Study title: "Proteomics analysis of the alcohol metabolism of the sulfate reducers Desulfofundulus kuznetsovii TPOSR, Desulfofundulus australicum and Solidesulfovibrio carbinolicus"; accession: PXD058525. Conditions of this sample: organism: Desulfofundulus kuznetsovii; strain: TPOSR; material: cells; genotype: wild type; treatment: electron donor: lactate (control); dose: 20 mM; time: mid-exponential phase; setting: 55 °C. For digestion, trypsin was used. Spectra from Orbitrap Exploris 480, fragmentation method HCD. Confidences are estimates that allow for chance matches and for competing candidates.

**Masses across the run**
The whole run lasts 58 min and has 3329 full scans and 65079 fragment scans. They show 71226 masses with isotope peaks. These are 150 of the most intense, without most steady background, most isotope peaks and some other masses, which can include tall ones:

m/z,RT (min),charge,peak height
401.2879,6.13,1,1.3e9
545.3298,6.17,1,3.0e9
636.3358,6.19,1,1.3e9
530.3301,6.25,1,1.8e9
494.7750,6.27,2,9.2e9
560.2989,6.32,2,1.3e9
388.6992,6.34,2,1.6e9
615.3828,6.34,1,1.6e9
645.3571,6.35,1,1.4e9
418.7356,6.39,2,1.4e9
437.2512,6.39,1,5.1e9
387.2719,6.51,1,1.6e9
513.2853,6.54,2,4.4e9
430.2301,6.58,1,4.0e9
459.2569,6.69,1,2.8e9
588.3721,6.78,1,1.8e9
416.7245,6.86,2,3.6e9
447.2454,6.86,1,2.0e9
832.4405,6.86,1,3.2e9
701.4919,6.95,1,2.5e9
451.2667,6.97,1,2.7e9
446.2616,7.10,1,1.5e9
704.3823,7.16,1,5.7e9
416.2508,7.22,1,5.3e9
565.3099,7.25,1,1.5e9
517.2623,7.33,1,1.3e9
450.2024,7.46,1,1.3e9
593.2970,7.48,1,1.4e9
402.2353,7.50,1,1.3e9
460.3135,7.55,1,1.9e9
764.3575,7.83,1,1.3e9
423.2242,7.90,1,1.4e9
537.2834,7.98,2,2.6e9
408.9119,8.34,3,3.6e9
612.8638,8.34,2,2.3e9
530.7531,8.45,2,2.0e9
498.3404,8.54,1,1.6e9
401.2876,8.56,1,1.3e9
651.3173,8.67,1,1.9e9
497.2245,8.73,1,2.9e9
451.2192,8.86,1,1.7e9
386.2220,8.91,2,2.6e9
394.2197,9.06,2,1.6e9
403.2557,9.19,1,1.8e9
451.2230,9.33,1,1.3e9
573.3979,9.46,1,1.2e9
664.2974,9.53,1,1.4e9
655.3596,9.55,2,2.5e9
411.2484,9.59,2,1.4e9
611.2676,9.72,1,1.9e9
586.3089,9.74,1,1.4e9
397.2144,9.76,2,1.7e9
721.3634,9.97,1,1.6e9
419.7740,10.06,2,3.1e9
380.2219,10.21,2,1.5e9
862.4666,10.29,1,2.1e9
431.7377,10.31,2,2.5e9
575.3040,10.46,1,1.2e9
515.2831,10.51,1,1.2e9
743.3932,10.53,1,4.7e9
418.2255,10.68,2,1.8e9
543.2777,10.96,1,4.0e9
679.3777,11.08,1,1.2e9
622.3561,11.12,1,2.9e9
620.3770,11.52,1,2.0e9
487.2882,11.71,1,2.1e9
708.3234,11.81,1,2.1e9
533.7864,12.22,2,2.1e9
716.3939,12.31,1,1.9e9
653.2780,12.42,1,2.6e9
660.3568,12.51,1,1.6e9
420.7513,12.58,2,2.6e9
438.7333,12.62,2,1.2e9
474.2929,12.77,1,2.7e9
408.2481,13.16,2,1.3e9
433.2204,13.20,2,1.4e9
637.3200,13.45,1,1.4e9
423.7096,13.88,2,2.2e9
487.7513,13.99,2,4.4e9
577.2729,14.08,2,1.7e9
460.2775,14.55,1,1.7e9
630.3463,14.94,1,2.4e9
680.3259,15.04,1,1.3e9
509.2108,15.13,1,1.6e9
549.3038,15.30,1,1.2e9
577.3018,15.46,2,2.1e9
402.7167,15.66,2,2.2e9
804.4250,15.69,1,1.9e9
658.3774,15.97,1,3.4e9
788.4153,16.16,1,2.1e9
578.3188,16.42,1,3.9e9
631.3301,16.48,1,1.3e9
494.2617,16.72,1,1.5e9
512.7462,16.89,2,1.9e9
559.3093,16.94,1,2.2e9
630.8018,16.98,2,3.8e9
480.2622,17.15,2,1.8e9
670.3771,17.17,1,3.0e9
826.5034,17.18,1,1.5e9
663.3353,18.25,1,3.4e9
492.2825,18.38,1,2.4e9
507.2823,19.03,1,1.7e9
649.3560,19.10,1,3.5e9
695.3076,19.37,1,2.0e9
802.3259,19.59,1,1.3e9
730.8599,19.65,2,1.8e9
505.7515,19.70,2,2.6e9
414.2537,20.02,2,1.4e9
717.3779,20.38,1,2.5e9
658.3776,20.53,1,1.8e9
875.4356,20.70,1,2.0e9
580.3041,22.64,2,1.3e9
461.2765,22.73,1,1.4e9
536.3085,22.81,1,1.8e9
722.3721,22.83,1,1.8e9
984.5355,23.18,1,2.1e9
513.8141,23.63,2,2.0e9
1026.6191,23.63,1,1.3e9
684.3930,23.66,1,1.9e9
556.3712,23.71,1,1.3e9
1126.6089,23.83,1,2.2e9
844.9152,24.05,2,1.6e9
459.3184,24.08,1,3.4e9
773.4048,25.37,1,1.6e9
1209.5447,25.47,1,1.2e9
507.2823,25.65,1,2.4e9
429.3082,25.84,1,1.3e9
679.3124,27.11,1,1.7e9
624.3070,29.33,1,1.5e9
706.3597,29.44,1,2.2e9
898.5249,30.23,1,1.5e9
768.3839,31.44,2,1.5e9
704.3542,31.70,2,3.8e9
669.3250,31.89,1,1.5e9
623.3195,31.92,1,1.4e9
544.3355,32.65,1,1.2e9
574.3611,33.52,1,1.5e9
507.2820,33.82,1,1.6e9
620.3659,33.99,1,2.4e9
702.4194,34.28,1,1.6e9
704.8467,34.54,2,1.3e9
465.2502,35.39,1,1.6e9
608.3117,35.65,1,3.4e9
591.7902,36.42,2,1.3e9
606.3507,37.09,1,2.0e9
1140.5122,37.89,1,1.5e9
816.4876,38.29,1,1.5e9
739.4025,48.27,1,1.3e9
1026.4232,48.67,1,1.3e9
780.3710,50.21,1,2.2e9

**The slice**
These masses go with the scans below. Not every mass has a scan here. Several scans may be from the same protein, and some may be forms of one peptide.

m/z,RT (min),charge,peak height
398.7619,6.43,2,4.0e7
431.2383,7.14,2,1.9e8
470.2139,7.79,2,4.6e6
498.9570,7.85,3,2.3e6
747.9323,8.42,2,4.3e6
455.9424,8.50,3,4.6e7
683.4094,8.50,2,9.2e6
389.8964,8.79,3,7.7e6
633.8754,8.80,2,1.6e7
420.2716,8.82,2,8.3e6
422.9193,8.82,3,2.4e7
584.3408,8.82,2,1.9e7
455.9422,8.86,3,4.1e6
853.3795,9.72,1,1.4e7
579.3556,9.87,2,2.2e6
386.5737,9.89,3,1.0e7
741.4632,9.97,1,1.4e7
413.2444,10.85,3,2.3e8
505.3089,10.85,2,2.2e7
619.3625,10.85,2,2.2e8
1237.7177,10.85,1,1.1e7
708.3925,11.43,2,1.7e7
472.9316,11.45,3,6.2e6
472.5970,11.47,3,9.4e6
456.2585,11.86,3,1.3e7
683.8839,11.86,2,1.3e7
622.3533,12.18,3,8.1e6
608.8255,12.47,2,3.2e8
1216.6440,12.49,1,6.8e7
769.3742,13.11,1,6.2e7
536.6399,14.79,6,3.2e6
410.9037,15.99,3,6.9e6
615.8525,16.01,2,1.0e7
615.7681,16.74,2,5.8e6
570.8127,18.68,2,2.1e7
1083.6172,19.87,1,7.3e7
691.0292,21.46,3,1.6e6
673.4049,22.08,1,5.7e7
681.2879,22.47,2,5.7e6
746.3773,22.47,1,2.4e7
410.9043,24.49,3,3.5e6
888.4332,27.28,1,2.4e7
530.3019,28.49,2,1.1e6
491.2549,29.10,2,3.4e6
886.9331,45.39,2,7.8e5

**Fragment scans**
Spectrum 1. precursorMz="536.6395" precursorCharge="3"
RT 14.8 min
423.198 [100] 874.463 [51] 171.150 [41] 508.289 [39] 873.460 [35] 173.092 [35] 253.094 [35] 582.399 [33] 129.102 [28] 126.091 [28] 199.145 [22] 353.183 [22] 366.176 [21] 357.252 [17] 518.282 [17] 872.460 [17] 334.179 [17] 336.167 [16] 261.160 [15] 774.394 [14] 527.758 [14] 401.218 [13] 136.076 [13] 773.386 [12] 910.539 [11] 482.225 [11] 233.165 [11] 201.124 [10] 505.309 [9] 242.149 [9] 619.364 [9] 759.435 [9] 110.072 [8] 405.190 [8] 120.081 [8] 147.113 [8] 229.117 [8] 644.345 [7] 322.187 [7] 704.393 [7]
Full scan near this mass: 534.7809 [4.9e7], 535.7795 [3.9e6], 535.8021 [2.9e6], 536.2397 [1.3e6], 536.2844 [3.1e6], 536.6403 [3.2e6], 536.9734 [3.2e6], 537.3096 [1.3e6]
Best hit: EAK[Acetyl]EVVDNVPKPIK, probability 85%
Source protein: Large ribosomal subunit protein bL12 (rplL, A0A1M6LZB9, Desulfofundulus thermosubterraneus)
Peak identities:
a2	173.092
y5	582.399
y1-H2O	129.102
imm. K(ac)-NH3	126.091
b3-H2O	353.183
y3	357.252
y8	910.539
b4-H2O	482.225
y9(2+)	505.309
y11(2+)	619.364
y1	147.113

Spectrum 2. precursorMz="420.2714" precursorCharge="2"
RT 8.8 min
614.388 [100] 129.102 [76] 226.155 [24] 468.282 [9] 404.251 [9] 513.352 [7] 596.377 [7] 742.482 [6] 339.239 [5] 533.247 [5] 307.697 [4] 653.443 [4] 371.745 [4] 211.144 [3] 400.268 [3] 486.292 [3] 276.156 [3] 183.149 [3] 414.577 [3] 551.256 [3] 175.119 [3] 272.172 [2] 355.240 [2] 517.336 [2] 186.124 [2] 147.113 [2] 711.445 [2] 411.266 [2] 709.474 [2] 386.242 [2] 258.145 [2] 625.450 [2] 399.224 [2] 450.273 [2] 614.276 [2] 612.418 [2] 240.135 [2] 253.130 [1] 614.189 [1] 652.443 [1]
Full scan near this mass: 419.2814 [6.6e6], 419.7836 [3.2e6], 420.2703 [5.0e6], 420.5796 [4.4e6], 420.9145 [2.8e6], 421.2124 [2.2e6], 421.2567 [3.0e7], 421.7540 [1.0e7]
Best hit: PKPIKEK, probability 99%
Source protein: Large ribosomal subunit protein bL12 (rplL, A0A1M6LZB9, Desulfofundulus thermosubterraneus)
Peak identities:
y5	614.388
y1-H2O	129.102
b2	226.155
internal PIKE	468.282
y3	404.251
y5-H2O	596.377
y6	742.482
internal KPI	339.239
y5(2+)	307.697
y6(2+)	371.745
internal PI	211.144
y2	276.156
internal PI-CO	183.149
y4	517.336
y1	147.113
precursor-H2O(2+)	411.266
y3-H2O	386.242
y2-H2O	258.145

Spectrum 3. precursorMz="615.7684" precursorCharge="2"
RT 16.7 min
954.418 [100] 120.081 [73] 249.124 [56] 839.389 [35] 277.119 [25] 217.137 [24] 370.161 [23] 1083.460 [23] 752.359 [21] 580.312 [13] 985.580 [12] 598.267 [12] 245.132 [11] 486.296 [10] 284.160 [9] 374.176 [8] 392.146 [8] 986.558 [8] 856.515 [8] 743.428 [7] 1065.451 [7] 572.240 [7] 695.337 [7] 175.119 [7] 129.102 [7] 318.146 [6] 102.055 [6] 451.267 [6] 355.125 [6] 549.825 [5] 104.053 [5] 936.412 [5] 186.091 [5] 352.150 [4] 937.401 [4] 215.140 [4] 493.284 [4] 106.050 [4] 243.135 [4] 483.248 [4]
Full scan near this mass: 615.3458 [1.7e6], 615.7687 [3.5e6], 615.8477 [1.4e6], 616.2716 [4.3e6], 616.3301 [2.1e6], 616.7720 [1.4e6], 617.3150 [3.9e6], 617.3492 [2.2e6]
Best hit: FEDSGDEYLR, probability 99%
Source protein: Phosphoenolpyruvate-protein phosphotransferase (SAMN02745219_02478, A0A1M6J0X3, Desulfofundulus thermosubterraneus)
Peak identities:
y8	954.418
imm. F	120.081
a2	249.124
y7	839.389
b2	277.119
y9	1083.460
y6	752.359
y4	580.312
b3	392.146
y9-H2O	1065.451
y5	695.337
y1	175.119
imm. E	102.055
y3	451.267
y8-H2O	936.412

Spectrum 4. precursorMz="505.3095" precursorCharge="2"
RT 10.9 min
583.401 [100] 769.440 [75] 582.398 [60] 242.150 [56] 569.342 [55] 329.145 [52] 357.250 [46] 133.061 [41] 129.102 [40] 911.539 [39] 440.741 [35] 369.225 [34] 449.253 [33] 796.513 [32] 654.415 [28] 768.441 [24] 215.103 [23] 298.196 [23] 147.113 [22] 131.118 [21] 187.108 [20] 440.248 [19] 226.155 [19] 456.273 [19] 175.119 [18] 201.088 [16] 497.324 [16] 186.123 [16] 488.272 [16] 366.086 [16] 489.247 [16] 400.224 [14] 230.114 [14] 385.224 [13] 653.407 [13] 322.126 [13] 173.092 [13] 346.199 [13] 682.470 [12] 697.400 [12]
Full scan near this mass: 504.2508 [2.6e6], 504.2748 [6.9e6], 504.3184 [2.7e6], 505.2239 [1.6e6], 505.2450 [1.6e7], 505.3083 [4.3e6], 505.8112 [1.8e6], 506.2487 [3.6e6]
Compared with scan 1, the neutral mass is about 598.29 Da lighter. Shared peaks include that scan's y1, y3 and y5.
Best hit: VDNVPKPIK, probability 98%
Source protein: Large ribosomal subunit protein bL12 (rplL, A0A1M6LZB9, Desulfofundulus thermosubterraneus)
Peak identities:
y5	582.398
b3	329.145
y3	357.250
y1-H2O	129.102
b2	215.103
y1	147.113
a2	187.108

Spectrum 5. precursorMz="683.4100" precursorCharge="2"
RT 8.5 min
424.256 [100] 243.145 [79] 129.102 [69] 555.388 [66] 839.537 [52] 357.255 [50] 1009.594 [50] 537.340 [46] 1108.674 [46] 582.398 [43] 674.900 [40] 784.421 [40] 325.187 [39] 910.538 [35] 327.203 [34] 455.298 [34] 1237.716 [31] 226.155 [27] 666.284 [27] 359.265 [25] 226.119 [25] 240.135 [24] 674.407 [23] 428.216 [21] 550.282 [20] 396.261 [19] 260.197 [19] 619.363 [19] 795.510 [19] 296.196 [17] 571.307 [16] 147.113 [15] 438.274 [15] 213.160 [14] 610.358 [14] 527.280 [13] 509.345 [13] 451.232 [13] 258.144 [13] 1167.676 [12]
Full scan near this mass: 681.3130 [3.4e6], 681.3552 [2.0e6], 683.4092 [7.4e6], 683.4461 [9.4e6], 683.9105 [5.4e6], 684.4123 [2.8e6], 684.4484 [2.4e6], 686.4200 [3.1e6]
Against scan 4, this peptide measures about 356.20 Da heavier. Shared peaks include that scan's y1 and y5. Shifted by that mass: scan 4's b2 to 571.307 (b5 here).
Best hit: KEVVDNVPKPIK, probability 99%
Source protein: Large ribosomal subunit protein bL12 (rplL, A0A1M6LZB9, Desulfofundulus thermosubterraneus)
Peak identities:
y1-H2O	129.102
y10	1108.674
y5	582.398
precursor-NH3(2+)	674.900
b7	784.421
y8	910.538
y11	1237.716
internal PK	226.155
b2-H2O	240.135
precursor-H2O(2+)	674.407
internal VVDN	428.216
y2	260.197
y11(2+)	619.363
y7	795.510
b5	571.307
y1	147.113
b4-H2O	438.274
b11(2+)	610.358
b2	258.144

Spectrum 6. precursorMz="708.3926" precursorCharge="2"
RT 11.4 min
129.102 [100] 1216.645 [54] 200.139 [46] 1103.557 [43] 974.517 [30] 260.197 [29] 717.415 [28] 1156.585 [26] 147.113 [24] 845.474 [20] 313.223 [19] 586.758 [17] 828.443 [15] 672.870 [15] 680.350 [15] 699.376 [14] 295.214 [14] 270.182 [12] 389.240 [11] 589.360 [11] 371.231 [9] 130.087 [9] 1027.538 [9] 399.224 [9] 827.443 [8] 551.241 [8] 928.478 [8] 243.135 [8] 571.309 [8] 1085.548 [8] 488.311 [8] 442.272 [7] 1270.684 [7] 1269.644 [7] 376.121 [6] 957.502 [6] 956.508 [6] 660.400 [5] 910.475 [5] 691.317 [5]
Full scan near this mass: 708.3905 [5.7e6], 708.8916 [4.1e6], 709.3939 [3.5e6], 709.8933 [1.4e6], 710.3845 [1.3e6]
Best hit: AKLEEQGATVEIK, probability 99%
Source protein: Large ribosomal subunit protein bL12 (rplL, A0A1M6LZB9, Desulfofundulus thermosubterraneus)
Peak identities:
y1-H2O	129.102
y11	1216.645
b2	200.139
y10	1103.557
y9	974.517
y2	260.197
y7	717.415
b11	1156.585
y1	147.113
y8	845.474
b3	313.223
y8-NH3	828.443
y12(2+)	672.870
b3-H2O	295.214
y3	389.240
y5	589.360
y3-H2O	371.231
y1-NH3	130.087
b10	1027.538
b9	928.478
internal LE	243.135
b5	571.309
y10-H2O	1085.548
y4	488.311
y9-H2O	956.508
y6	660.400

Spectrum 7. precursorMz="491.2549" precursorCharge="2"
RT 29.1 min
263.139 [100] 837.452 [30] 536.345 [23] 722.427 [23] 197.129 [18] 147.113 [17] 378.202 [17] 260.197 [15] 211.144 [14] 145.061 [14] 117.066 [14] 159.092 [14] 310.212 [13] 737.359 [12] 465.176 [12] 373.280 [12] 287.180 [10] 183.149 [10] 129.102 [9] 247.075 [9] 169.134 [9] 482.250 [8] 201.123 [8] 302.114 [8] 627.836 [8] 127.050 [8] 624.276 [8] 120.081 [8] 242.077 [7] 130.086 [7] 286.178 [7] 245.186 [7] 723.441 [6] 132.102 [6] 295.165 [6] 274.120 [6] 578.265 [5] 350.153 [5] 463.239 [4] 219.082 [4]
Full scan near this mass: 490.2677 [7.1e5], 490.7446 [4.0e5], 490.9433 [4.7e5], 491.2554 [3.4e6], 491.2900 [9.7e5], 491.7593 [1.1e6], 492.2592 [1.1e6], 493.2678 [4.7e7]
Best hit: GSDWYLLK, probability 99%
Source protein: Aldehyde:ferredoxin oxidoreductase (SAMN02745219_01163, A0A1M6EA57, Desulfofundulus thermosubterraneus)
Peak identities:
y6	837.452
y4	536.345
y5	722.427
y1	147.113
y2	260.197
b2	145.061
a2	117.066
imm. W	159.092
internal DWY	465.176
y3	373.280
y1-H2O	129.102
precursor-H2O(2+)	482.250
b2-H2O	127.050
b3-H2O	242.077
y1-NH3	130.086
internal DWYL	578.265

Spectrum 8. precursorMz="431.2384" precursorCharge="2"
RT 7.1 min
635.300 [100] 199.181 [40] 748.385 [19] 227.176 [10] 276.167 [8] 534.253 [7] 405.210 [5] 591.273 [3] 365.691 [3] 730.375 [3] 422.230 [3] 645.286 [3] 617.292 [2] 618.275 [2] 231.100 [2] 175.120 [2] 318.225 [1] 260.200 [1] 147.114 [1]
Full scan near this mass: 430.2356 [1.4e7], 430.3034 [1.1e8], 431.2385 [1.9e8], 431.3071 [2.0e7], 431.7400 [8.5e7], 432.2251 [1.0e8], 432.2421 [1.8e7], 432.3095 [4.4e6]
Best hit: IITEETR, probability 50%; alternatively LLTEETR, probability 50%
Source protein: Ketol-acid reductoisomerase (NADP(+)) (ilvC, A0A1M6E5V0, Desulfofundulus thermosubterraneus)
Peak identities for the leading candidate:
y5	635.300
a2	199.181
y6	748.385
b2	227.176
y2	276.167
y4	534.253
y3	405.210
y6-H2O(2+)	365.691
y6-H2O	730.375
precursor-H2O(2+)	422.230
y5-H2O	617.292
y5-NH3	618.275
internal TE	231.100
y1	175.120

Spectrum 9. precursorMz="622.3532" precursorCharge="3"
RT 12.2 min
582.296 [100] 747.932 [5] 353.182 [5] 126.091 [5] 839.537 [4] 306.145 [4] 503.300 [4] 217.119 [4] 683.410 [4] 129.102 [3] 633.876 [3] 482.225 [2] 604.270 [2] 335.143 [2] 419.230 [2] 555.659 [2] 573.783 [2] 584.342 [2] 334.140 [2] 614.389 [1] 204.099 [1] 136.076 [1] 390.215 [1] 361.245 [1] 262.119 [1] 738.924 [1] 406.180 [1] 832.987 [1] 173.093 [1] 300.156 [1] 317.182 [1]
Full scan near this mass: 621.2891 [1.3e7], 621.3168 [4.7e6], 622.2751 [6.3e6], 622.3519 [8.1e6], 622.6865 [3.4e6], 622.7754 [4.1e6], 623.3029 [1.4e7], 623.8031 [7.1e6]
Relative to scan 1, the neutral mass is about 257.14 Da heavier. Moved by the same mass, divided by the ion's charge: that scan's y3 to 614.389 (y5 here), y5 to 839.537 (y7 here), y9(2+) to 633.876 (y11(2+) here), y11(2+) to 747.932 (y13(2+) here).
Best hit: EAK[Acetyl]EVVDNVPKPIKEK, probability 85%
Source protein: Large ribosomal subunit protein bL12 (rplL, A0A1M6LZB9, Desulfofundulus thermosubterraneus)
Peak identities:
y13(2+)	747.932
b3-H2O	353.182
imm. K(ac)-NH3	126.091
y7	839.537
y12(2+)	683.410
y1-H2O	129.102
y11(2+)	633.876
b4-H2O	482.225
y14(3+)	555.659
y10(2+)	584.342
y5	614.389
y13-H2O(2+)	738.924
y14(2+)	832.987
a2	173.093
b5(2+)	300.156

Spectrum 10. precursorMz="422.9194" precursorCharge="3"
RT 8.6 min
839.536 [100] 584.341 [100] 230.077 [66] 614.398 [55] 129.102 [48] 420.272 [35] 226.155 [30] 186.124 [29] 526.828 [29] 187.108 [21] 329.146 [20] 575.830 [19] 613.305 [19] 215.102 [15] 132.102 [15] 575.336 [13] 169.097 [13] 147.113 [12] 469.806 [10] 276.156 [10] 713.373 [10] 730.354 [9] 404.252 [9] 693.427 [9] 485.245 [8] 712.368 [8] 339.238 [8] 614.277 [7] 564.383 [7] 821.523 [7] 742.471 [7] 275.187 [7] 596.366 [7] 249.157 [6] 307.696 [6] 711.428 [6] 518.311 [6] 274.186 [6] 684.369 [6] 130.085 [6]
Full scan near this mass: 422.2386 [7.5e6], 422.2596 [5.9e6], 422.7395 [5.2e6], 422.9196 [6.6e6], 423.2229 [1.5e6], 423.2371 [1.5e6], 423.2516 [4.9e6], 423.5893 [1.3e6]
Relative to scan 4, this peptide measures about 257.13 Da heavier. Shared peaks include scan 4's b2, b3 and y1. Shifted by that mass: scan 4's y5 to 839.536 (y7 here).
Best hit: VDNVPKPIKEK, probability 99%
Source protein: Large ribosomal subunit protein bL12 (rplL, A0A1M6LZB9, Desulfofundulus thermosubterraneus)
Peak identities:
y7	839.536
y10(2+)	584.341
internal DN	230.077
y1-H2O	129.102
y7(2+)	420.272
internal PK	226.155
y9(2+)	526.828
a2	187.108
b3	329.146
y10-NH3(2+)	575.830
b2	215.102
y10-H2O(2+)	575.336
y1	147.113
y8(2+)	469.806
y2	276.156
y3	404.252
internal PKPIKE	693.427
internal KPI	339.238
y7-H2O	821.523
y5(2+)	307.696
y9-NH3(2+)	518.311
y1-NH3	130.085

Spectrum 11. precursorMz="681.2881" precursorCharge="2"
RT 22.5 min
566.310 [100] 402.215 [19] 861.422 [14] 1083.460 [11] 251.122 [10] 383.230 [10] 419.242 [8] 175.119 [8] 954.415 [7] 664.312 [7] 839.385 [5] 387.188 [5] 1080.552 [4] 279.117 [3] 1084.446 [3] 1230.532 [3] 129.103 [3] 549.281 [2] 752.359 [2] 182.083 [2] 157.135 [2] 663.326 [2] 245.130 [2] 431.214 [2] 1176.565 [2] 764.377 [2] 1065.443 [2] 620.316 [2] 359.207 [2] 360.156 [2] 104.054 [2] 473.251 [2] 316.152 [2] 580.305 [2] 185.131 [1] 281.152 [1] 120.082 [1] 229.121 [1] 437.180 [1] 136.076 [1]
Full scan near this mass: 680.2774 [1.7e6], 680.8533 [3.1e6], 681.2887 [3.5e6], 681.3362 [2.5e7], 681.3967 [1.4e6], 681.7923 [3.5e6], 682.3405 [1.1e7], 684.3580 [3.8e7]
Relative to scan 3, the neutral mass is about 131.04 Da heavier. Recurring here: that scan's y1, y4, y6, y7, y8 and y9.
Best hit: MFEDSGDEYLR, probability 99%
Source protein: Phosphoenolpyruvate-protein phosphotransferase (SAMN02745219_02478, A0A1M6J0X3, Desulfofundulus thermosubterraneus)
Peak identities:
y9	1083.460
a2	251.122
y1	175.119
y8	954.415
y7	839.385
b2	279.117
y10	1230.532
y6	752.359
y9-H2O	1065.443
imm. M	104.054
y4	580.305
imm. F	120.082
imm. Y	136.076

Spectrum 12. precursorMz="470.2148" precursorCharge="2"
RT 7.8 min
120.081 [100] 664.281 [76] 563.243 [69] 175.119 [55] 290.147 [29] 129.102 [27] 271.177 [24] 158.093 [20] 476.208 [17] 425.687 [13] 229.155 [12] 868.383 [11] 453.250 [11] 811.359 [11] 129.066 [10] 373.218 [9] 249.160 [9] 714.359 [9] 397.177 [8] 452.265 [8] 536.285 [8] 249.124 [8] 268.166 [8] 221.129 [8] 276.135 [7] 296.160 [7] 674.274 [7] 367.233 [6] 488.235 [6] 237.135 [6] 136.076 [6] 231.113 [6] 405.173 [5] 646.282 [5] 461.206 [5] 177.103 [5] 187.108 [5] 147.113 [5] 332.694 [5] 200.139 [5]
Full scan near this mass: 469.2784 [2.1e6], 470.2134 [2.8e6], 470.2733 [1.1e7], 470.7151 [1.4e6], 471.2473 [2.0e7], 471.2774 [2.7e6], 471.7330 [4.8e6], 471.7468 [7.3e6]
Best hit: AGFTSADDR, probability 99%
Source protein: Aldehyde:ferredoxin oxidoreductase (SAMN02745219_01163, A0A1M6EA57, Desulfofundulus thermosubterraneus)
Peak identities:
imm. F	120.081
y5	563.243
y1	175.119
y2	290.147
y1-NH3	158.093
y4	476.208
y8-H2O(2+)	425.687
y8	868.383
y7	811.359
b2	129.066
y7-H2O(2+)	397.177
internal FT	249.124
internal FT-CO	221.129
b3	276.135
internal FT-H2O	231.113
y3	405.173
y6-H2O	646.282
precursor-H2O(2+)	461.206

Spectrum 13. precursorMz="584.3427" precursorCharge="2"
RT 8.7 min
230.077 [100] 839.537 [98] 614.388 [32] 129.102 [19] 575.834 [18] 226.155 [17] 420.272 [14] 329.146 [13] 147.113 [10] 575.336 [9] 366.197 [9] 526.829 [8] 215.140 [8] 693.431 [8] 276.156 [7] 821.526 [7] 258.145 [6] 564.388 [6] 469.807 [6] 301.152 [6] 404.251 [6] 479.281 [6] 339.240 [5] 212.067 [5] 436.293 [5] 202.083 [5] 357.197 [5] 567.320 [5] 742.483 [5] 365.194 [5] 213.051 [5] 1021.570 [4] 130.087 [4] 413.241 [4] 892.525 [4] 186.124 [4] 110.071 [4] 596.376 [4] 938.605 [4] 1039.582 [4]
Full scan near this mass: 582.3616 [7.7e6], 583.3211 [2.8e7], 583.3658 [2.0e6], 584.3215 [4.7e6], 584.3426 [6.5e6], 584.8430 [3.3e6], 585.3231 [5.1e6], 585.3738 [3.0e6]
Against scan 10, the neutral mass is about 99.07 Da lighter. The two peak together, so the shorter may have broken off the longer in the ion source. Recurring here: that scan's y1, y2, y3, y7, y7(2+), y8(2+) and y9(2+). Shifted by that mass: scan 10's b3 to 230.077 (b2 here).
Best hit: DNVPKPIKEK, probability 99%
Source protein: Large ribosomal subunit protein bL12 (rplL, A0A1M6LZB9, Desulfofundulus thermosubterraneus)
Peak identities:
b2	230.077
y7	839.537
y5	614.388
y1-H2O	129.102
precursor-NH3(2+)	575.834
internal PK	226.155
y7(2+)	420.272
b3	329.146
y1	147.113
precursor-H2O(2+)	575.336
y9(2+)	526.829
internal PKPIKE	693.431
y2	276.156
y7-H2O	821.526
y2-H2O	258.145
internal PKPIK	564.388
y8(2+)	469.807
a3	301.152
y3	404.251
internal KPI	339.240
b2-H2O	212.067
internal PKPI	436.293
a2	202.083
y6	742.483
b2-NH3	213.051
b9	1021.570
y1-NH3	130.087
b8	892.525
y5-H2O	596.376
y8	938.605

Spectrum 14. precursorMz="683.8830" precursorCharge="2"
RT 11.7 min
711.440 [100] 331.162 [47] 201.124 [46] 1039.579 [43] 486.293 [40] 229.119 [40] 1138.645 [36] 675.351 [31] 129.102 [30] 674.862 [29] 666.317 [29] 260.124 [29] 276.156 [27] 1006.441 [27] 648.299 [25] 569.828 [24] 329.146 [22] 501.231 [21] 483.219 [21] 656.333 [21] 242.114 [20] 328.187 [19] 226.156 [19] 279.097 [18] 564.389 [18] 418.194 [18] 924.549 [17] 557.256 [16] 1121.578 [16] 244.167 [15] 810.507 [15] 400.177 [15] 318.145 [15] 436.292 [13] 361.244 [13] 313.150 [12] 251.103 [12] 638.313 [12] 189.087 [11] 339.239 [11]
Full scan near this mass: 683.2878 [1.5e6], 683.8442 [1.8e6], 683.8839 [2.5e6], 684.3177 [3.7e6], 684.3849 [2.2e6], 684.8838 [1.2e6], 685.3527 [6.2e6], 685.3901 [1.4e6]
Best hit: EVVDNVPKPIKE, probability 99%
Source protein: Large ribosomal subunit protein bL12 (rplL, A0A1M6LZB9, Desulfofundulus thermosubterraneus)
Peak identities:
y6	711.440
a2	201.124
y9	1039.579
y4	486.293
b2	229.119
y10	1138.645
y2	276.156
y10(2+)	569.828
internal VDN	329.146
b3	328.187
internal PK	226.156
internal PKPIK	564.389
y8	924.549
b5	557.256
y7	810.507
internal PKPI	436.292
b6-H2O	638.313
internal KPI	339.239

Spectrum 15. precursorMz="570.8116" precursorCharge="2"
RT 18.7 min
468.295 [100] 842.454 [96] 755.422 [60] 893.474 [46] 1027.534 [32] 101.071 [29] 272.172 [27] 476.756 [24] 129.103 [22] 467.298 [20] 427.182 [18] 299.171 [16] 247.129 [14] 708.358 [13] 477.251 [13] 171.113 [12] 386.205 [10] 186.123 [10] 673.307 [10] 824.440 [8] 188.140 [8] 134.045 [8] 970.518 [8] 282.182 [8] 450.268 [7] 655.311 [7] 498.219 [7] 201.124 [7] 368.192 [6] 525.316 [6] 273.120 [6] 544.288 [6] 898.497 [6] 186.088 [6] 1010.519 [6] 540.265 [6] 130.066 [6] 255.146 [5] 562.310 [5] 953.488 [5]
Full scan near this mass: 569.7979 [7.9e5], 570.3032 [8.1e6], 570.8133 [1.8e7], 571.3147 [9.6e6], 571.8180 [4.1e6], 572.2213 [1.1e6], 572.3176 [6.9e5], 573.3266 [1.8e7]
Best hit: LGQSWTPVPR, probability 99%
Source protein: Phosphoenolpyruvate-protein phosphotransferase (SAMN02745219_02478, A0A1M6J0X3, Desulfofundulus thermosubterraneus)
Peak identities:
y4	468.295
y7	842.454
y6	755.422
y9	1027.534
imm. Q	101.071
y2	272.172
y8-H2O(2+)	476.756
b3	299.171
y8-NH3(2+)	477.251
b2	171.113
b4	386.205
y7-H2O	824.440
y8	970.518
b4-H2O	368.192
internal GQS	273.120
internal GQ	186.088
y2-NH3	255.146
y8-NH3	953.488

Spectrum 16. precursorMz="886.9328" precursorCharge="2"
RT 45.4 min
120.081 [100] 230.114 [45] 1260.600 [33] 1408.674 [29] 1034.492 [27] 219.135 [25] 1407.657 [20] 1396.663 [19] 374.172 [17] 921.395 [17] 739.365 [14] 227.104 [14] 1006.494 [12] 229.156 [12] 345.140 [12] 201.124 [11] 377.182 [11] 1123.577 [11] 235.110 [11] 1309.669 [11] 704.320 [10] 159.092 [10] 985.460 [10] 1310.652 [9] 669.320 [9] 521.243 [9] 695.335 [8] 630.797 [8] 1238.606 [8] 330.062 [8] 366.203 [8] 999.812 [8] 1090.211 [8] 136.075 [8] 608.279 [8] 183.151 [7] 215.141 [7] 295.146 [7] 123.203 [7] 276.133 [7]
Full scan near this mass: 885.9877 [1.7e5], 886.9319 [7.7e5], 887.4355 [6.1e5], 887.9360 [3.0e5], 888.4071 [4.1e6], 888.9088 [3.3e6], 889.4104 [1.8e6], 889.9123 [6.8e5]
Against scan 12, the neutral mass is about 833.44 Da heavier. Shared peaks include scan 12's b3. Shifted by that mass: scan 12's y2 to 1123.577 (y9 here), y3 to 1238.606 (y10 here), y5 to 1396.663 (y12 here).
Best hit: AGFTSADDRLPEFFSL, probability 99%
Source protein: Aldehyde:ferredoxin oxidoreductase (SAMN02745219_01163, A0A1M6EA57, Desulfofundulus thermosubterraneus)
Peak identities:
imm. F	120.081
b12	1260.600
b10	1034.492
y2	219.135
b13	1407.657
y12	1396.663
internal PEF	374.172
y6	739.365
internal PE	227.104
a10	1006.494
y2-H2O	201.124
b4	377.182
y9	1123.577
internal FS	235.110
internal PEFF	521.243
b12(2+)	630.797
y10	1238.606
y3	366.203
internal FF	295.146
b3	276.133

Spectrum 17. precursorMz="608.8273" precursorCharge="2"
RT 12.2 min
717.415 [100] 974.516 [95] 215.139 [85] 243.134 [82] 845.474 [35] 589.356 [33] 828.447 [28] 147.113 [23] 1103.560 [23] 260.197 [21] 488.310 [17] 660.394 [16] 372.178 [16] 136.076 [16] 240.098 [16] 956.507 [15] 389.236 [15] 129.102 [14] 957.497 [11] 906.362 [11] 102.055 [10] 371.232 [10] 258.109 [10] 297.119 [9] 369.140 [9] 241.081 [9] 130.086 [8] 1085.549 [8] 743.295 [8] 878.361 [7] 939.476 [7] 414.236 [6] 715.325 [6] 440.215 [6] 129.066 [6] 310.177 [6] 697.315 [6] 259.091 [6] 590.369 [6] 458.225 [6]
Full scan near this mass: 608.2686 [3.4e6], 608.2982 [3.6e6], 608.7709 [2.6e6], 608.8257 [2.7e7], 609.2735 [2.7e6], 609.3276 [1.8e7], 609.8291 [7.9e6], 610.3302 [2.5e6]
Against scan 6, this peptide measures about 199.13 Da lighter. Shared peaks include scan 6's y3, y4, y5, y6, y7, y8, y9 and y10. Moved by the same mass: that scan's b5 to 372.178 (b3 here).
Best hit: LEEQGATVEIK, probability 99%
Source protein: Large ribosomal subunit protein bL12 (rplL, A0A1M6LZB9, Desulfofundulus thermosubterraneus)
Peak identities:
y7	717.415
y9	974.516
a2	215.139
b2	243.134
y8	845.474
y5	589.356
y8-NH3	828.447
y1	147.113
y10	1103.560
y2	260.197
y4	488.310
y6	660.394
b3	372.178
internal EQ-H2O	240.098
y9-H2O	956.507
y3	389.236
y1-H2O	129.102
y9-NH3	957.497
imm. E	102.055
y3-H2O	371.232
internal EQ	258.109
internal EE-H2O	241.081
y1-NH3	130.086
y10-H2O	1085.549
y8-H2O(2+)	414.236
internal GA	129.066
internal EE	259.091

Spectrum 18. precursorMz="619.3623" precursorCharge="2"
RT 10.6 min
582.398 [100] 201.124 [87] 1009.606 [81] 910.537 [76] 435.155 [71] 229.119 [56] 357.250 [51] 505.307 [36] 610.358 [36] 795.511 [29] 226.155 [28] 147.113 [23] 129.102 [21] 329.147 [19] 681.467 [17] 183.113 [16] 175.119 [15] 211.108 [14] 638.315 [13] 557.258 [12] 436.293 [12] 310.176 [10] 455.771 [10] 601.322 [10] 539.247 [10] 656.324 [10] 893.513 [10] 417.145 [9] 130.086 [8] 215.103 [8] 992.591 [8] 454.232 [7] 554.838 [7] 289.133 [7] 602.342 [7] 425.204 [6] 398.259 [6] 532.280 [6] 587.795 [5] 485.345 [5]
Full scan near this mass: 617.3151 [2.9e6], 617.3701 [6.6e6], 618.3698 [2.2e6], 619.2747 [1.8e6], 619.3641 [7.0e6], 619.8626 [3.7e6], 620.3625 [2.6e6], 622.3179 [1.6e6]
Compared with scan 5, the neutral mass is about 128.10 Da lighter. Recurring here: scan 5's y1, y5, y7 and y8. Moved by the same mass: that scan's b7 to 656.324 (b6 here).
Best hit: EVVDNVPKPIK, probability 99%
Source protein: Large ribosomal subunit protein bL12 (rplL, A0A1M6LZB9, Desulfofundulus thermosubterraneus)
Peak identities:
y5	582.398
a2	201.124
y9	1009.606
y8	910.537
b2	229.119
y3	357.250
y9(2+)	505.307
precursor-H2O(2+)	610.358
y7	795.511
internal PK	226.155
y1	147.113
y1-H2O	129.102
internal VDN	329.147
y6	681.467
b2-H2O	211.108
b6-H2O	638.315
b5	557.258
internal PKPI	436.293
b3-H2O	310.176
y8(2+)	455.771
b5-H2O	539.247
b6	656.324
y8-NH3	893.513
y1-NH3	130.086
internal VD	215.103
y10(2+)	554.838
b4-H2O	425.204
y7(2+)	398.259
y4	485.345

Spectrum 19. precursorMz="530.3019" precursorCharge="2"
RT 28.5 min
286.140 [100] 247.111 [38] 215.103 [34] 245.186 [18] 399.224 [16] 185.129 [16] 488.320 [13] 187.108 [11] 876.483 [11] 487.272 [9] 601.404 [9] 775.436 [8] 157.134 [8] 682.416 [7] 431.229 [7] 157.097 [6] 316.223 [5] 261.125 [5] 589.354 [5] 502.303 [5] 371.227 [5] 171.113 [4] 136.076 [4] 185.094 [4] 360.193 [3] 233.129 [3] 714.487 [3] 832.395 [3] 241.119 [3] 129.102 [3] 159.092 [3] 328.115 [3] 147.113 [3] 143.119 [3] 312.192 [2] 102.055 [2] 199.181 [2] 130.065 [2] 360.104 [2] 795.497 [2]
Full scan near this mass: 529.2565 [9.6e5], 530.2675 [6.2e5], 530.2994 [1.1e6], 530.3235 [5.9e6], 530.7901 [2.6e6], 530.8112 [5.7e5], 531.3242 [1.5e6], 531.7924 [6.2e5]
Best hit: ESELISIIR, probability 60%
Source protein: Phosphoenolpyruvate-protein phosphotransferase (SAMN02745219_02478, A0A1M6J0X3, Desulfofundulus thermosubterraneus), if the peptide is right
Peak identities:
y4	488.320
y5	601.404
y6	714.487
b3-H2O	328.115
a1	102.055

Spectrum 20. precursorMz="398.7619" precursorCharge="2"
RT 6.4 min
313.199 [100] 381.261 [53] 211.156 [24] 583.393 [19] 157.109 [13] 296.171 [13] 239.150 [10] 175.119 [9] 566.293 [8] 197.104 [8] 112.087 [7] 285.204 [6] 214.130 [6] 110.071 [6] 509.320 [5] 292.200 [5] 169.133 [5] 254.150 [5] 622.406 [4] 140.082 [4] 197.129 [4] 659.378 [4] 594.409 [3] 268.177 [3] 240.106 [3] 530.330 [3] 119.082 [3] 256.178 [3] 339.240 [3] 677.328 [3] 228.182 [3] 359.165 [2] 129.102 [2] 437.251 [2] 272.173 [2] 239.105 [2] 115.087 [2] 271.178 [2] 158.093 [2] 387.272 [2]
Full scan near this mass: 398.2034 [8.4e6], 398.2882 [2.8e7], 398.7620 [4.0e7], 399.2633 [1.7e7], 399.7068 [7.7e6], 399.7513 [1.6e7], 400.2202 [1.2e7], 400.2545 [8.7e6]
Best hit: GRPVVIR, probability 90%
Source protein: Phosphoenolpyruvate-protein phosphotransferase (SAMN02745219_02478, A0A1M6J0X3, Desulfofundulus thermosubterraneus)
Peak identities:
y5	583.393
y1-H2O	157.109
y1	175.119
b2-NH3	197.104
imm. R-NH3	112.087
b2	214.130
b5	509.320
y5(2+)	292.200
b6	622.406
a6	594.409
y2-NH3	271.178
y1-NH3	158.093
y3	387.272

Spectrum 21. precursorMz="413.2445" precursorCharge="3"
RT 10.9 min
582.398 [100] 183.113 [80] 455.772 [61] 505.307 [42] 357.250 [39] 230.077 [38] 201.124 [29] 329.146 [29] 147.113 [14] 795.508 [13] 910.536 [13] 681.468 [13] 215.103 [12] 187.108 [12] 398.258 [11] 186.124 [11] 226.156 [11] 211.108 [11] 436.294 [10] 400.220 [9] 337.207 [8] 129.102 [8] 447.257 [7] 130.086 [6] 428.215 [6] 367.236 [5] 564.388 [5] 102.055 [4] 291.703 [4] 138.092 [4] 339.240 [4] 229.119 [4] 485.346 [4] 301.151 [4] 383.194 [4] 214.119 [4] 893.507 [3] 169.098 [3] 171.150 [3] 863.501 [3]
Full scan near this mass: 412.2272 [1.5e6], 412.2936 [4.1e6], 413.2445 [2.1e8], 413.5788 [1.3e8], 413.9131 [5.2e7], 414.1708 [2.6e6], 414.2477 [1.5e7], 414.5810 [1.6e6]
Same neutral mass as scan 18, at another charge and at about the same time. Shared peaks include scan 18's y4, y5, y6, y7, y7(2+), y8, y8(2+) and y9(2+).
Best hit: EVVDNVPKPIK, probability 99%
Source protein: Large ribosomal subunit protein bL12 (rplL, A0A1M6LZB9, Desulfofundulus thermosubterraneus)
Peak identities:
y5	582.398
y8(2+)	455.772
y9(2+)	505.307
y3	357.250
internal DN	230.077
a2	201.124
internal VDN	329.146
y1	147.113
y7	795.508
y8	910.536
y6	681.468
internal VD	215.103
internal VD-CO	187.108
y7(2+)	398.258
internal NV-CO	186.124
internal PK	226.156
b2-H2O	211.108
internal PKPI	436.294
y9(3+)	337.207
y1-H2O	129.102
y8-NH3(2+)	447.257
y1-NH3	130.086
internal VVDN	428.215
a1	102.055
y5(2+)	291.703
y3-H2O	339.240
b2	229.119
y4	485.346
internal NV	214.119
y8-NH3	893.507

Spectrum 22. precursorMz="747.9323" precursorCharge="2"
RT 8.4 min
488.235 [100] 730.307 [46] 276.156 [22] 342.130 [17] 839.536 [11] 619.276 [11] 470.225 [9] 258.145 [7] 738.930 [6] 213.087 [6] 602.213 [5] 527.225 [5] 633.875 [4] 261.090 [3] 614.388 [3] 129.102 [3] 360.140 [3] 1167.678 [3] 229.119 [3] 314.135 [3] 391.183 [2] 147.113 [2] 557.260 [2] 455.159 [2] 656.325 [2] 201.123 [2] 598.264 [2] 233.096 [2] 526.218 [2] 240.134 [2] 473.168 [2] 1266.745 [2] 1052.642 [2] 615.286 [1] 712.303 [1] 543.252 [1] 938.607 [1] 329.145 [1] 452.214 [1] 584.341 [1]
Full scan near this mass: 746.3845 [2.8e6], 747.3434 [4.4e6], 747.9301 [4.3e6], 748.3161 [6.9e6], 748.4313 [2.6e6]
Against scan 14, the neutral mass is about 128.10 Da heavier. Recurring here: that scan's b2 and b5. Shifted by that mass: scan 14's y4 to 614.388 (y5 here), y6 to 839.536 (y7 here), y7 to 938.607 (y8 here), y8 to 1052.642 (y9 here), y9 to 1167.678 (y10 here).
Best hit: EVVDNVPKPIKEK, probability 99%
Source protein: Large ribosomal subunit protein bL12 (rplL, A0A1M6LZB9, Desulfofundulus thermosubterraneus)
Peak identities:
y2	276.156
y7	839.536
y2-H2O	258.145
precursor-H2O(2+)	738.930
y11(2+)	633.875
y5	614.388
y1-H2O	129.102
y10	1167.678
b2	229.119
y1	147.113
b5	557.260
b6	656.325
a2	201.123
y11	1266.745
y9	1052.642
y8	938.607
internal VDN	329.145
y10(2+)	584.341

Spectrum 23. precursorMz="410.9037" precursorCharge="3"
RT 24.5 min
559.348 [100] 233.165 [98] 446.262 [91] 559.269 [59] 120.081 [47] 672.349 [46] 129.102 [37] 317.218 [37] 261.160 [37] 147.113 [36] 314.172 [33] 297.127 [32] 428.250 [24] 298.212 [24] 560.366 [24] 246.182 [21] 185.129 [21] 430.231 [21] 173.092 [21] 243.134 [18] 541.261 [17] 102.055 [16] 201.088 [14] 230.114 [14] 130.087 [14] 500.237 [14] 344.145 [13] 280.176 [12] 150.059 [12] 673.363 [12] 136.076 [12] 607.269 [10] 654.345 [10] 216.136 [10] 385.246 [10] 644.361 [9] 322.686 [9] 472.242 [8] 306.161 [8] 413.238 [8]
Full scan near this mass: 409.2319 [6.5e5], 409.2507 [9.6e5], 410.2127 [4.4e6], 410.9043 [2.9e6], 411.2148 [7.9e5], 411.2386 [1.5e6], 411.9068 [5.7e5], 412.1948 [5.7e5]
Best hit: SKVN[Deamidated]EILEAVK, probability 98%
Source protein: Large ribosomal subunit protein bL12 (rplL, A0A1M6LZB9, Desulfofundulus thermosubterraneus)
Peak identities:
y5	559.348
y4	446.262
b5	559.269
b6	672.349
y1-H2O	129.102
y3	317.218
y1	147.113
internal LEA	314.172
y4-H2O	428.250
y2	246.182
b4	430.231
internal EA-CO	173.092
internal EI	243.134
b5-H2O	541.261
imm. E	102.055
internal EA	201.088
y1-NH3	130.087
internal VN[Deamidated]E	344.145
y5(2+)	280.176
b6-H2O	654.345
b2	216.136
a6	644.361
internal KVN[Deamidated]E	472.242
internal LEAV	413.238

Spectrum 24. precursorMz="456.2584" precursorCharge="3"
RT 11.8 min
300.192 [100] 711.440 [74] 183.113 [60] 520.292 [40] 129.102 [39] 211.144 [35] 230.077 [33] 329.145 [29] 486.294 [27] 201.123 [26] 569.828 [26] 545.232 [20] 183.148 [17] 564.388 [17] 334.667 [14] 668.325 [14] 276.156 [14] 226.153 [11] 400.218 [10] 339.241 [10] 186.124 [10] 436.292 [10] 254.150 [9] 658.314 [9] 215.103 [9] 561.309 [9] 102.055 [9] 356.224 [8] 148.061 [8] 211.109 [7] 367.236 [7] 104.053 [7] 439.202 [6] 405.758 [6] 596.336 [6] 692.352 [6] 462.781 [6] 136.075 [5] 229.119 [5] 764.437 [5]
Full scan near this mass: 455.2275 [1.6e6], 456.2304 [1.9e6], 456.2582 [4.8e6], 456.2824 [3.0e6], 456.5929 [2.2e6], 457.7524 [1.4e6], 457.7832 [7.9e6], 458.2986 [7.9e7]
The same neutral mass as scan 14, at another charge and at about the same time. Recurring here: scan 14's b2, y2, y4, y6 and y10(2+).
Best hit: EVVDNVPKPIKE, probability 99%
Source protein: Large ribosomal subunit protein bL12 (rplL, A0A1M6LZB9, Desulfofundulus thermosubterraneus)
Peak identities:
a3	300.192
y6	711.440
y9(2+)	520.292
internal PI	211.144
internal DN	230.077
internal VDN	329.145
y4	486.294
a2	201.123
y10(2+)	569.828
internal PI-CO	183.148
internal PKPIK	564.388
y2	276.156
internal PK	226.153
internal KPI	339.241
internal PKPI	436.292
internal VD	215.103
y10-NH3(2+)	561.309
a1	102.055
y6(2+)	356.224
y1	148.061
b2-H2O	211.109
y7(2+)	405.758
y8(2+)	462.781
b2	229.119

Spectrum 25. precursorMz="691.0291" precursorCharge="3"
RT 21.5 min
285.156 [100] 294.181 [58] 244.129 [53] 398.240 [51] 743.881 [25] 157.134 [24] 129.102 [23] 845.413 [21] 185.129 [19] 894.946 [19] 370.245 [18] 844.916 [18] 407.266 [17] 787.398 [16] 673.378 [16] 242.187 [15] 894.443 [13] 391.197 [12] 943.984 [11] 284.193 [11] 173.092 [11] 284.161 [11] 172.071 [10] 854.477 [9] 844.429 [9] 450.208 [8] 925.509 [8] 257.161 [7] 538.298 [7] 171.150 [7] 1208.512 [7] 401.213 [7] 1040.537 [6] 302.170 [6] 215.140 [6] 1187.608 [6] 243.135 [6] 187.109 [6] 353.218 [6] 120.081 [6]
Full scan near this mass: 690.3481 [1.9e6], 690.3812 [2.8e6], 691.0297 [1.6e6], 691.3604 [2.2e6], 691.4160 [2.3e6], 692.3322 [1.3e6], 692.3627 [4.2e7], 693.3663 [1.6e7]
Best hit: AIVVDSPTTFDAPVKEPER, probability 99%
Source protein: Aldehyde:ferredoxin oxidoreductase (SAMN02745219_01163, A0A1M6EA57, Desulfofundulus thermosubterraneus)
Peak identities:
y13(2+)	743.881
a2	157.134
y15(2+) iso1	845.413
b2	185.129
y16(2+) iso1	894.946
y15(2+)	844.916
y14(2+)	787.398
y16(2+)	894.443
y17(2+)	943.984
b3	284.193
y7	854.477
y8	925.509
y3	401.213
y9	1040.537
y10	1187.608
imm. F	120.081

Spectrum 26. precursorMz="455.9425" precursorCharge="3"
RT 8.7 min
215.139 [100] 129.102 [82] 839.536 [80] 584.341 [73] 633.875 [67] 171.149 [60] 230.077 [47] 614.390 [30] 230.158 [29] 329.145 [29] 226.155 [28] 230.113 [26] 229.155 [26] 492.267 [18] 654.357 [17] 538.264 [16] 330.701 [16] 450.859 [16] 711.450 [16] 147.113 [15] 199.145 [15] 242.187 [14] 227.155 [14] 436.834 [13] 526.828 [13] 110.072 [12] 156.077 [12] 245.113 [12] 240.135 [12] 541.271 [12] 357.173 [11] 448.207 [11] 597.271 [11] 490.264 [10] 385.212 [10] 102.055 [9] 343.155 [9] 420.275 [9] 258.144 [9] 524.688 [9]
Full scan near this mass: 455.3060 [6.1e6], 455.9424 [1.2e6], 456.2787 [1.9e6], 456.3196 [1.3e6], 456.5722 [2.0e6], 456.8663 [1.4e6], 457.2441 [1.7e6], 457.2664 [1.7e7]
Relative to scan 10, the neutral mass is about 99.07 Da heavier. Shared peaks include scan 10's y1, y7, y7(2+), y9(2+) and y10(2+).
Best hit: VVDNVPKPIKEK, probability 99%
Source protein: Large ribosomal subunit protein bL12 (rplL, A0A1M6LZB9, Desulfofundulus thermosubterraneus)
Peak identities:
y1-H2O	129.102
y7	839.536
y10(2+)	584.341
y11(2+)	633.875
a2	171.149
y5	614.390
internal VDN	329.145
y1	147.113
b2	199.145
y9(2+)	526.828
imm. E	102.055
y7(2+)	420.275
y2-H2O	258.144

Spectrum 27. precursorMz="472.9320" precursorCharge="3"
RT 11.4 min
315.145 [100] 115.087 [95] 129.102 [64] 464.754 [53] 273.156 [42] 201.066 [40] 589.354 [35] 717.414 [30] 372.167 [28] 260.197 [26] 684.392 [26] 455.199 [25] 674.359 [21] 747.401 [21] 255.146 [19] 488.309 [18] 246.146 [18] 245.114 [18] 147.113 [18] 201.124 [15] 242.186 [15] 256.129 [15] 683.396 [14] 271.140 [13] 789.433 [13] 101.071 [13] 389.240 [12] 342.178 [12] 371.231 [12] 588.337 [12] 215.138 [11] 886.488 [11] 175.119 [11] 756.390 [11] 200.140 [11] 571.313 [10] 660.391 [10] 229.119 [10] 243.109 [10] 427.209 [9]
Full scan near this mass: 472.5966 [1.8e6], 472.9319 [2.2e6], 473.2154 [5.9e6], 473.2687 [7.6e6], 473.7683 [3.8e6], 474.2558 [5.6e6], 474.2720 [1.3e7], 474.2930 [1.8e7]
Best hit: AKLEEQGATVEIK as its M+1 isotope, probability 99%
Source protein: Large ribosomal subunit protein bL12 (rplL, A0A1M6LZB9, Desulfofundulus thermosubterraneus)
Peak identities:
y1-H2O	129.102
y5	589.354
y7	717.414
y2	260.197
y4	488.309
y1	147.113
y2-H2O	242.186
imm. Q	101.071
y3	389.240
y3-H2O	371.231
b7	756.390
b2	200.140
b5	571.313
y6	660.391

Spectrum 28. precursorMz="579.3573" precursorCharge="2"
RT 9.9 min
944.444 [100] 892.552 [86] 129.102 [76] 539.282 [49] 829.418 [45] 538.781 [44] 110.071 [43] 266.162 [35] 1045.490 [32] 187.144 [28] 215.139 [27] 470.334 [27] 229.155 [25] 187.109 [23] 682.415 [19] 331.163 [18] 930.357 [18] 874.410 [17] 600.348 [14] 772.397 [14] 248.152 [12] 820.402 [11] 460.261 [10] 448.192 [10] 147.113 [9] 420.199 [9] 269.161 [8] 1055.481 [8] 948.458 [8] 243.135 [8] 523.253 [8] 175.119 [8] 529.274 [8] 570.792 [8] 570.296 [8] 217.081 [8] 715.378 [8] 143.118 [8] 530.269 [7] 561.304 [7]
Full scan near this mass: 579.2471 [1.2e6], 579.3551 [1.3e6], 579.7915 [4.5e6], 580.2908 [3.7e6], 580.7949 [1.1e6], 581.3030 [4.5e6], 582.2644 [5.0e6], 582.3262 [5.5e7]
Best hit: HKPLPDPILK, probability 90%
Source protein: Pyrophosphatase PpaX (SAMN02745219_03477, A0A1M6MMG3, Desulfofundulus thermosubterraneus)
Peak identities:
y8	892.552
y1-H2O	129.102
imm. H	110.071
b2	266.162
y4	470.334
y6	682.415
b2-H2O	248.152
y1	147.113

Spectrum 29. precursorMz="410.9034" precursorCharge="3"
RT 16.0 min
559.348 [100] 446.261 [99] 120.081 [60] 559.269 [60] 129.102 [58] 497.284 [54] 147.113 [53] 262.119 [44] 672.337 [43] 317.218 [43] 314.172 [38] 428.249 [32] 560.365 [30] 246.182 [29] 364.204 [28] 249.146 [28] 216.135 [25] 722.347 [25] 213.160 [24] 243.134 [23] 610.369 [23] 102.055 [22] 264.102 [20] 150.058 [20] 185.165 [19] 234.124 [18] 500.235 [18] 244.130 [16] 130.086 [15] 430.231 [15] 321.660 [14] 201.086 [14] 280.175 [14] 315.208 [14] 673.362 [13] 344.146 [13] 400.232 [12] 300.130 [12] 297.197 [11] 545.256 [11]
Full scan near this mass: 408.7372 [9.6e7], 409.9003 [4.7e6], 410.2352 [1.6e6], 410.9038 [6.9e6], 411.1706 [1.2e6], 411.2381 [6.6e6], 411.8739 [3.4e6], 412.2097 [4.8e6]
The same precursor as scan 23, but 8 min earlier. The peaks in common include scan 23's b4, b5, y1, y2, y3, y4, y5 and y5(2+).
Best hit: SKVN[Deamidated]EILEAVK, probability 99%
Source protein: Large ribosomal subunit protein bL12 (rplL, A0A1M6LZB9, Desulfofundulus thermosubterraneus)
Peak identities:
y5	559.348
y4	446.261
b5	559.269
y1-H2O	129.102
y1	147.113
y3	317.218
internal LEA	314.172
y4-H2O	428.249
y2	246.182
b2	216.135
internal EI	243.134
imm. E	102.055
y1-NH3	130.086
b4	430.231
internal EA	201.086
y5(2+)	280.175
b3	315.208
internal VN[Deamidated]E	344.146
b3-H2O	297.197

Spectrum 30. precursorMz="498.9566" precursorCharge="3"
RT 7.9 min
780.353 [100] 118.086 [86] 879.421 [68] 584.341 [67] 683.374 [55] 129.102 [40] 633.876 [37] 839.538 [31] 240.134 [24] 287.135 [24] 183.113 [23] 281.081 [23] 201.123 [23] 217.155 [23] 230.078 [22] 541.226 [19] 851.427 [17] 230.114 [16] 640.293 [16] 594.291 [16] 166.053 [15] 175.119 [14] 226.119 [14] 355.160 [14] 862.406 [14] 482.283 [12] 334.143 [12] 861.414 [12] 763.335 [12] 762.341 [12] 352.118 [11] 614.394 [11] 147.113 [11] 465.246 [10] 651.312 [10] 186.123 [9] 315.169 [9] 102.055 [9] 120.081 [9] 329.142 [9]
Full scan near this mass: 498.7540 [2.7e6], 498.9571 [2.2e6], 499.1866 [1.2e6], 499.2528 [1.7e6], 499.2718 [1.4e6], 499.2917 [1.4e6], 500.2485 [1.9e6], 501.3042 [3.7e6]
The same neutral mass as scan 22, in a different charge state. The peaks in common include scan 22's y1, y5, y7, y10(2+) and y11(2+).
Best hit: EVVDNVPKPIKEK, probability 90%
Source protein: Large ribosomal subunit protein bL12 (rplL, A0A1M6LZB9, Desulfofundulus thermosubterraneus)
Peak identities:
y10(2+)	584.341
y1-H2O	129.102
y11(2+)	633.876
y7	839.538
a2	201.123
y5	614.394
y1	147.113
a1	102.055

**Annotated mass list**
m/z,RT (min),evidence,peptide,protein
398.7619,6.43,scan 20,GRPVVIR,Phosphoenolpyruvate-protein phosphotransferase (A0A1M6J0X3)
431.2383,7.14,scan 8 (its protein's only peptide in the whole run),IITEETR (I or L uncertain),ilvC (rests on one peptide)
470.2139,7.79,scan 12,AGFTSADDR,Aldehyde:ferredoxin oxidoreductase (A0A1M6EA57)
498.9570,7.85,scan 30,EVVDNVPKPIKEK,rplL
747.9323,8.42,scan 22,EVVDNVPKPIKEK,rplL
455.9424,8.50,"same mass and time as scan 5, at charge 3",KEVVDNVPKPIK,rplL
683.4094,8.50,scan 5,KEVVDNVPKPIK,rplL
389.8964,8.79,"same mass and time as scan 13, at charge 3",DNVPKPIKEK,rplL
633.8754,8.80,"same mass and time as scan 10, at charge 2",VDNVPKPIKEK,rplL
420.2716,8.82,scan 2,PKPIKEK,rplL
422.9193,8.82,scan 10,VDNVPKPIKEK,rplL
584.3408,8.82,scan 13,DNVPKPIKEK,rplL
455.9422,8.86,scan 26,VVDNVPKPIKEK,rplL
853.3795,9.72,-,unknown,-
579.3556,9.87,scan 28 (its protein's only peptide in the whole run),HKPLPDPILK,Pyrophosphatase PpaX (A0A1M6MMG3) (rests on one peptide)
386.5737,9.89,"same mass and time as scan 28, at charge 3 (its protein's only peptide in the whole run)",HKPLPDPILK,Pyrophosphatase PpaX (A0A1M6MMG3) (rests on one peptide)
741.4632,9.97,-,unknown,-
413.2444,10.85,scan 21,EVVDNVPKPIK,rplL
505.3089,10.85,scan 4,VDNVPKPIK,rplL
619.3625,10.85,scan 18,EVVDNVPKPIK,rplL
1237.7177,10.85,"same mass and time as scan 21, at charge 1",EVVDNVPKPIK,rplL
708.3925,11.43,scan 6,AKLEEQGATVEIK,rplL
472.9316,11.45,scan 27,AKLEEQGATVEIK as its M+1 isotope,rplL
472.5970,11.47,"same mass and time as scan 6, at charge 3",AKLEEQGATVEIK,rplL
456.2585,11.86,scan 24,EVVDNVPKPIKE,rplL
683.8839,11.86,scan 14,EVVDNVPKPIKE,rplL
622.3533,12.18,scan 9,EAK[Acetyl]EVVDNVPKPIKEK,rplL
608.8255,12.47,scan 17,LEEQGATVEIK,rplL
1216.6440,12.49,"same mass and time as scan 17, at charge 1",LEEQGATVEIK,rplL
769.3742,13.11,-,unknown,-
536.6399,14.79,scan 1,EAK[Acetyl]EVVDNVPKPIK,rplL
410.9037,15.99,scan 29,SKVN[Deamidated]EILEAVK,rplL
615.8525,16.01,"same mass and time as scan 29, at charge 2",SKVN[Deamidated]EILEAVK,rplL
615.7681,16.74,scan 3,FEDSGDEYLR,Phosphoenolpyruvate-protein phosphotransferase (A0A1M6J0X3)
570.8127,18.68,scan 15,LGQSWTPVPR,Phosphoenolpyruvate-protein phosphotransferase (A0A1M6J0X3)
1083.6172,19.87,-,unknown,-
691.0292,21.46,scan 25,AIVVDSPTTFDAPVKEPER,Aldehyde:ferredoxin oxidoreductase (A0A1M6EA57)
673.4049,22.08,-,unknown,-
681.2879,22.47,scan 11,MFEDSGDEYLR,Phosphoenolpyruvate-protein phosphotransferase (A0A1M6J0X3)
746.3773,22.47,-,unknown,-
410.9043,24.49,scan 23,SKVN[Deamidated]EILEAVK,rplL
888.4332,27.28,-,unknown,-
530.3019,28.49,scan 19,ESELISIIR (uncertain),"Phosphoenolpyruvate-protein phosphotransferase (A0A1M6J0X3), if the peptide is right"
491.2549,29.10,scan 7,GSDWYLLK,Aldehyde:ferredoxin oxidoreductase (A0A1M6EA57)
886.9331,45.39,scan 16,AGFTSADDRLPEFFSL,Aldehyde:ferredoxin oxidoreductase (A0A1M6EA57)

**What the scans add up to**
- Scans 1, 2, 4, 5, 6, 9, 10, 13, 14, 17, 18, 21, 22, 23, 24, 26, 27, 29 and 30: 14 peptides of Large ribosomal subunit protein bL12 (rplL, A0A1M6LZB9, Desulfofundulus thermosubterraneus). These scans cover residues 2-12, 90-105 and 116-128 of its 128 residues.
- Scans 3, 11, 15 and 20: 4 peptides of Phosphoenolpyruvate-protein phosphotransferase (SAMN02745219_02478, A0A1M6J0X3, Desulfofundulus thermosubterraneus). These scans cover residues 113-123, 141-150 and 325-331 of its 575 residues. Scan 19 may belong here too.
- Scans 7, 12, 16 and 25: 4 peptides of Aldehyde:ferredoxin oxidoreductase (SAMN02745219_01163, A0A1M6EA57, Desulfofundulus thermosubterraneus). These scans cover residues 113-120, 201-219 and 538-553 of its 576 residues.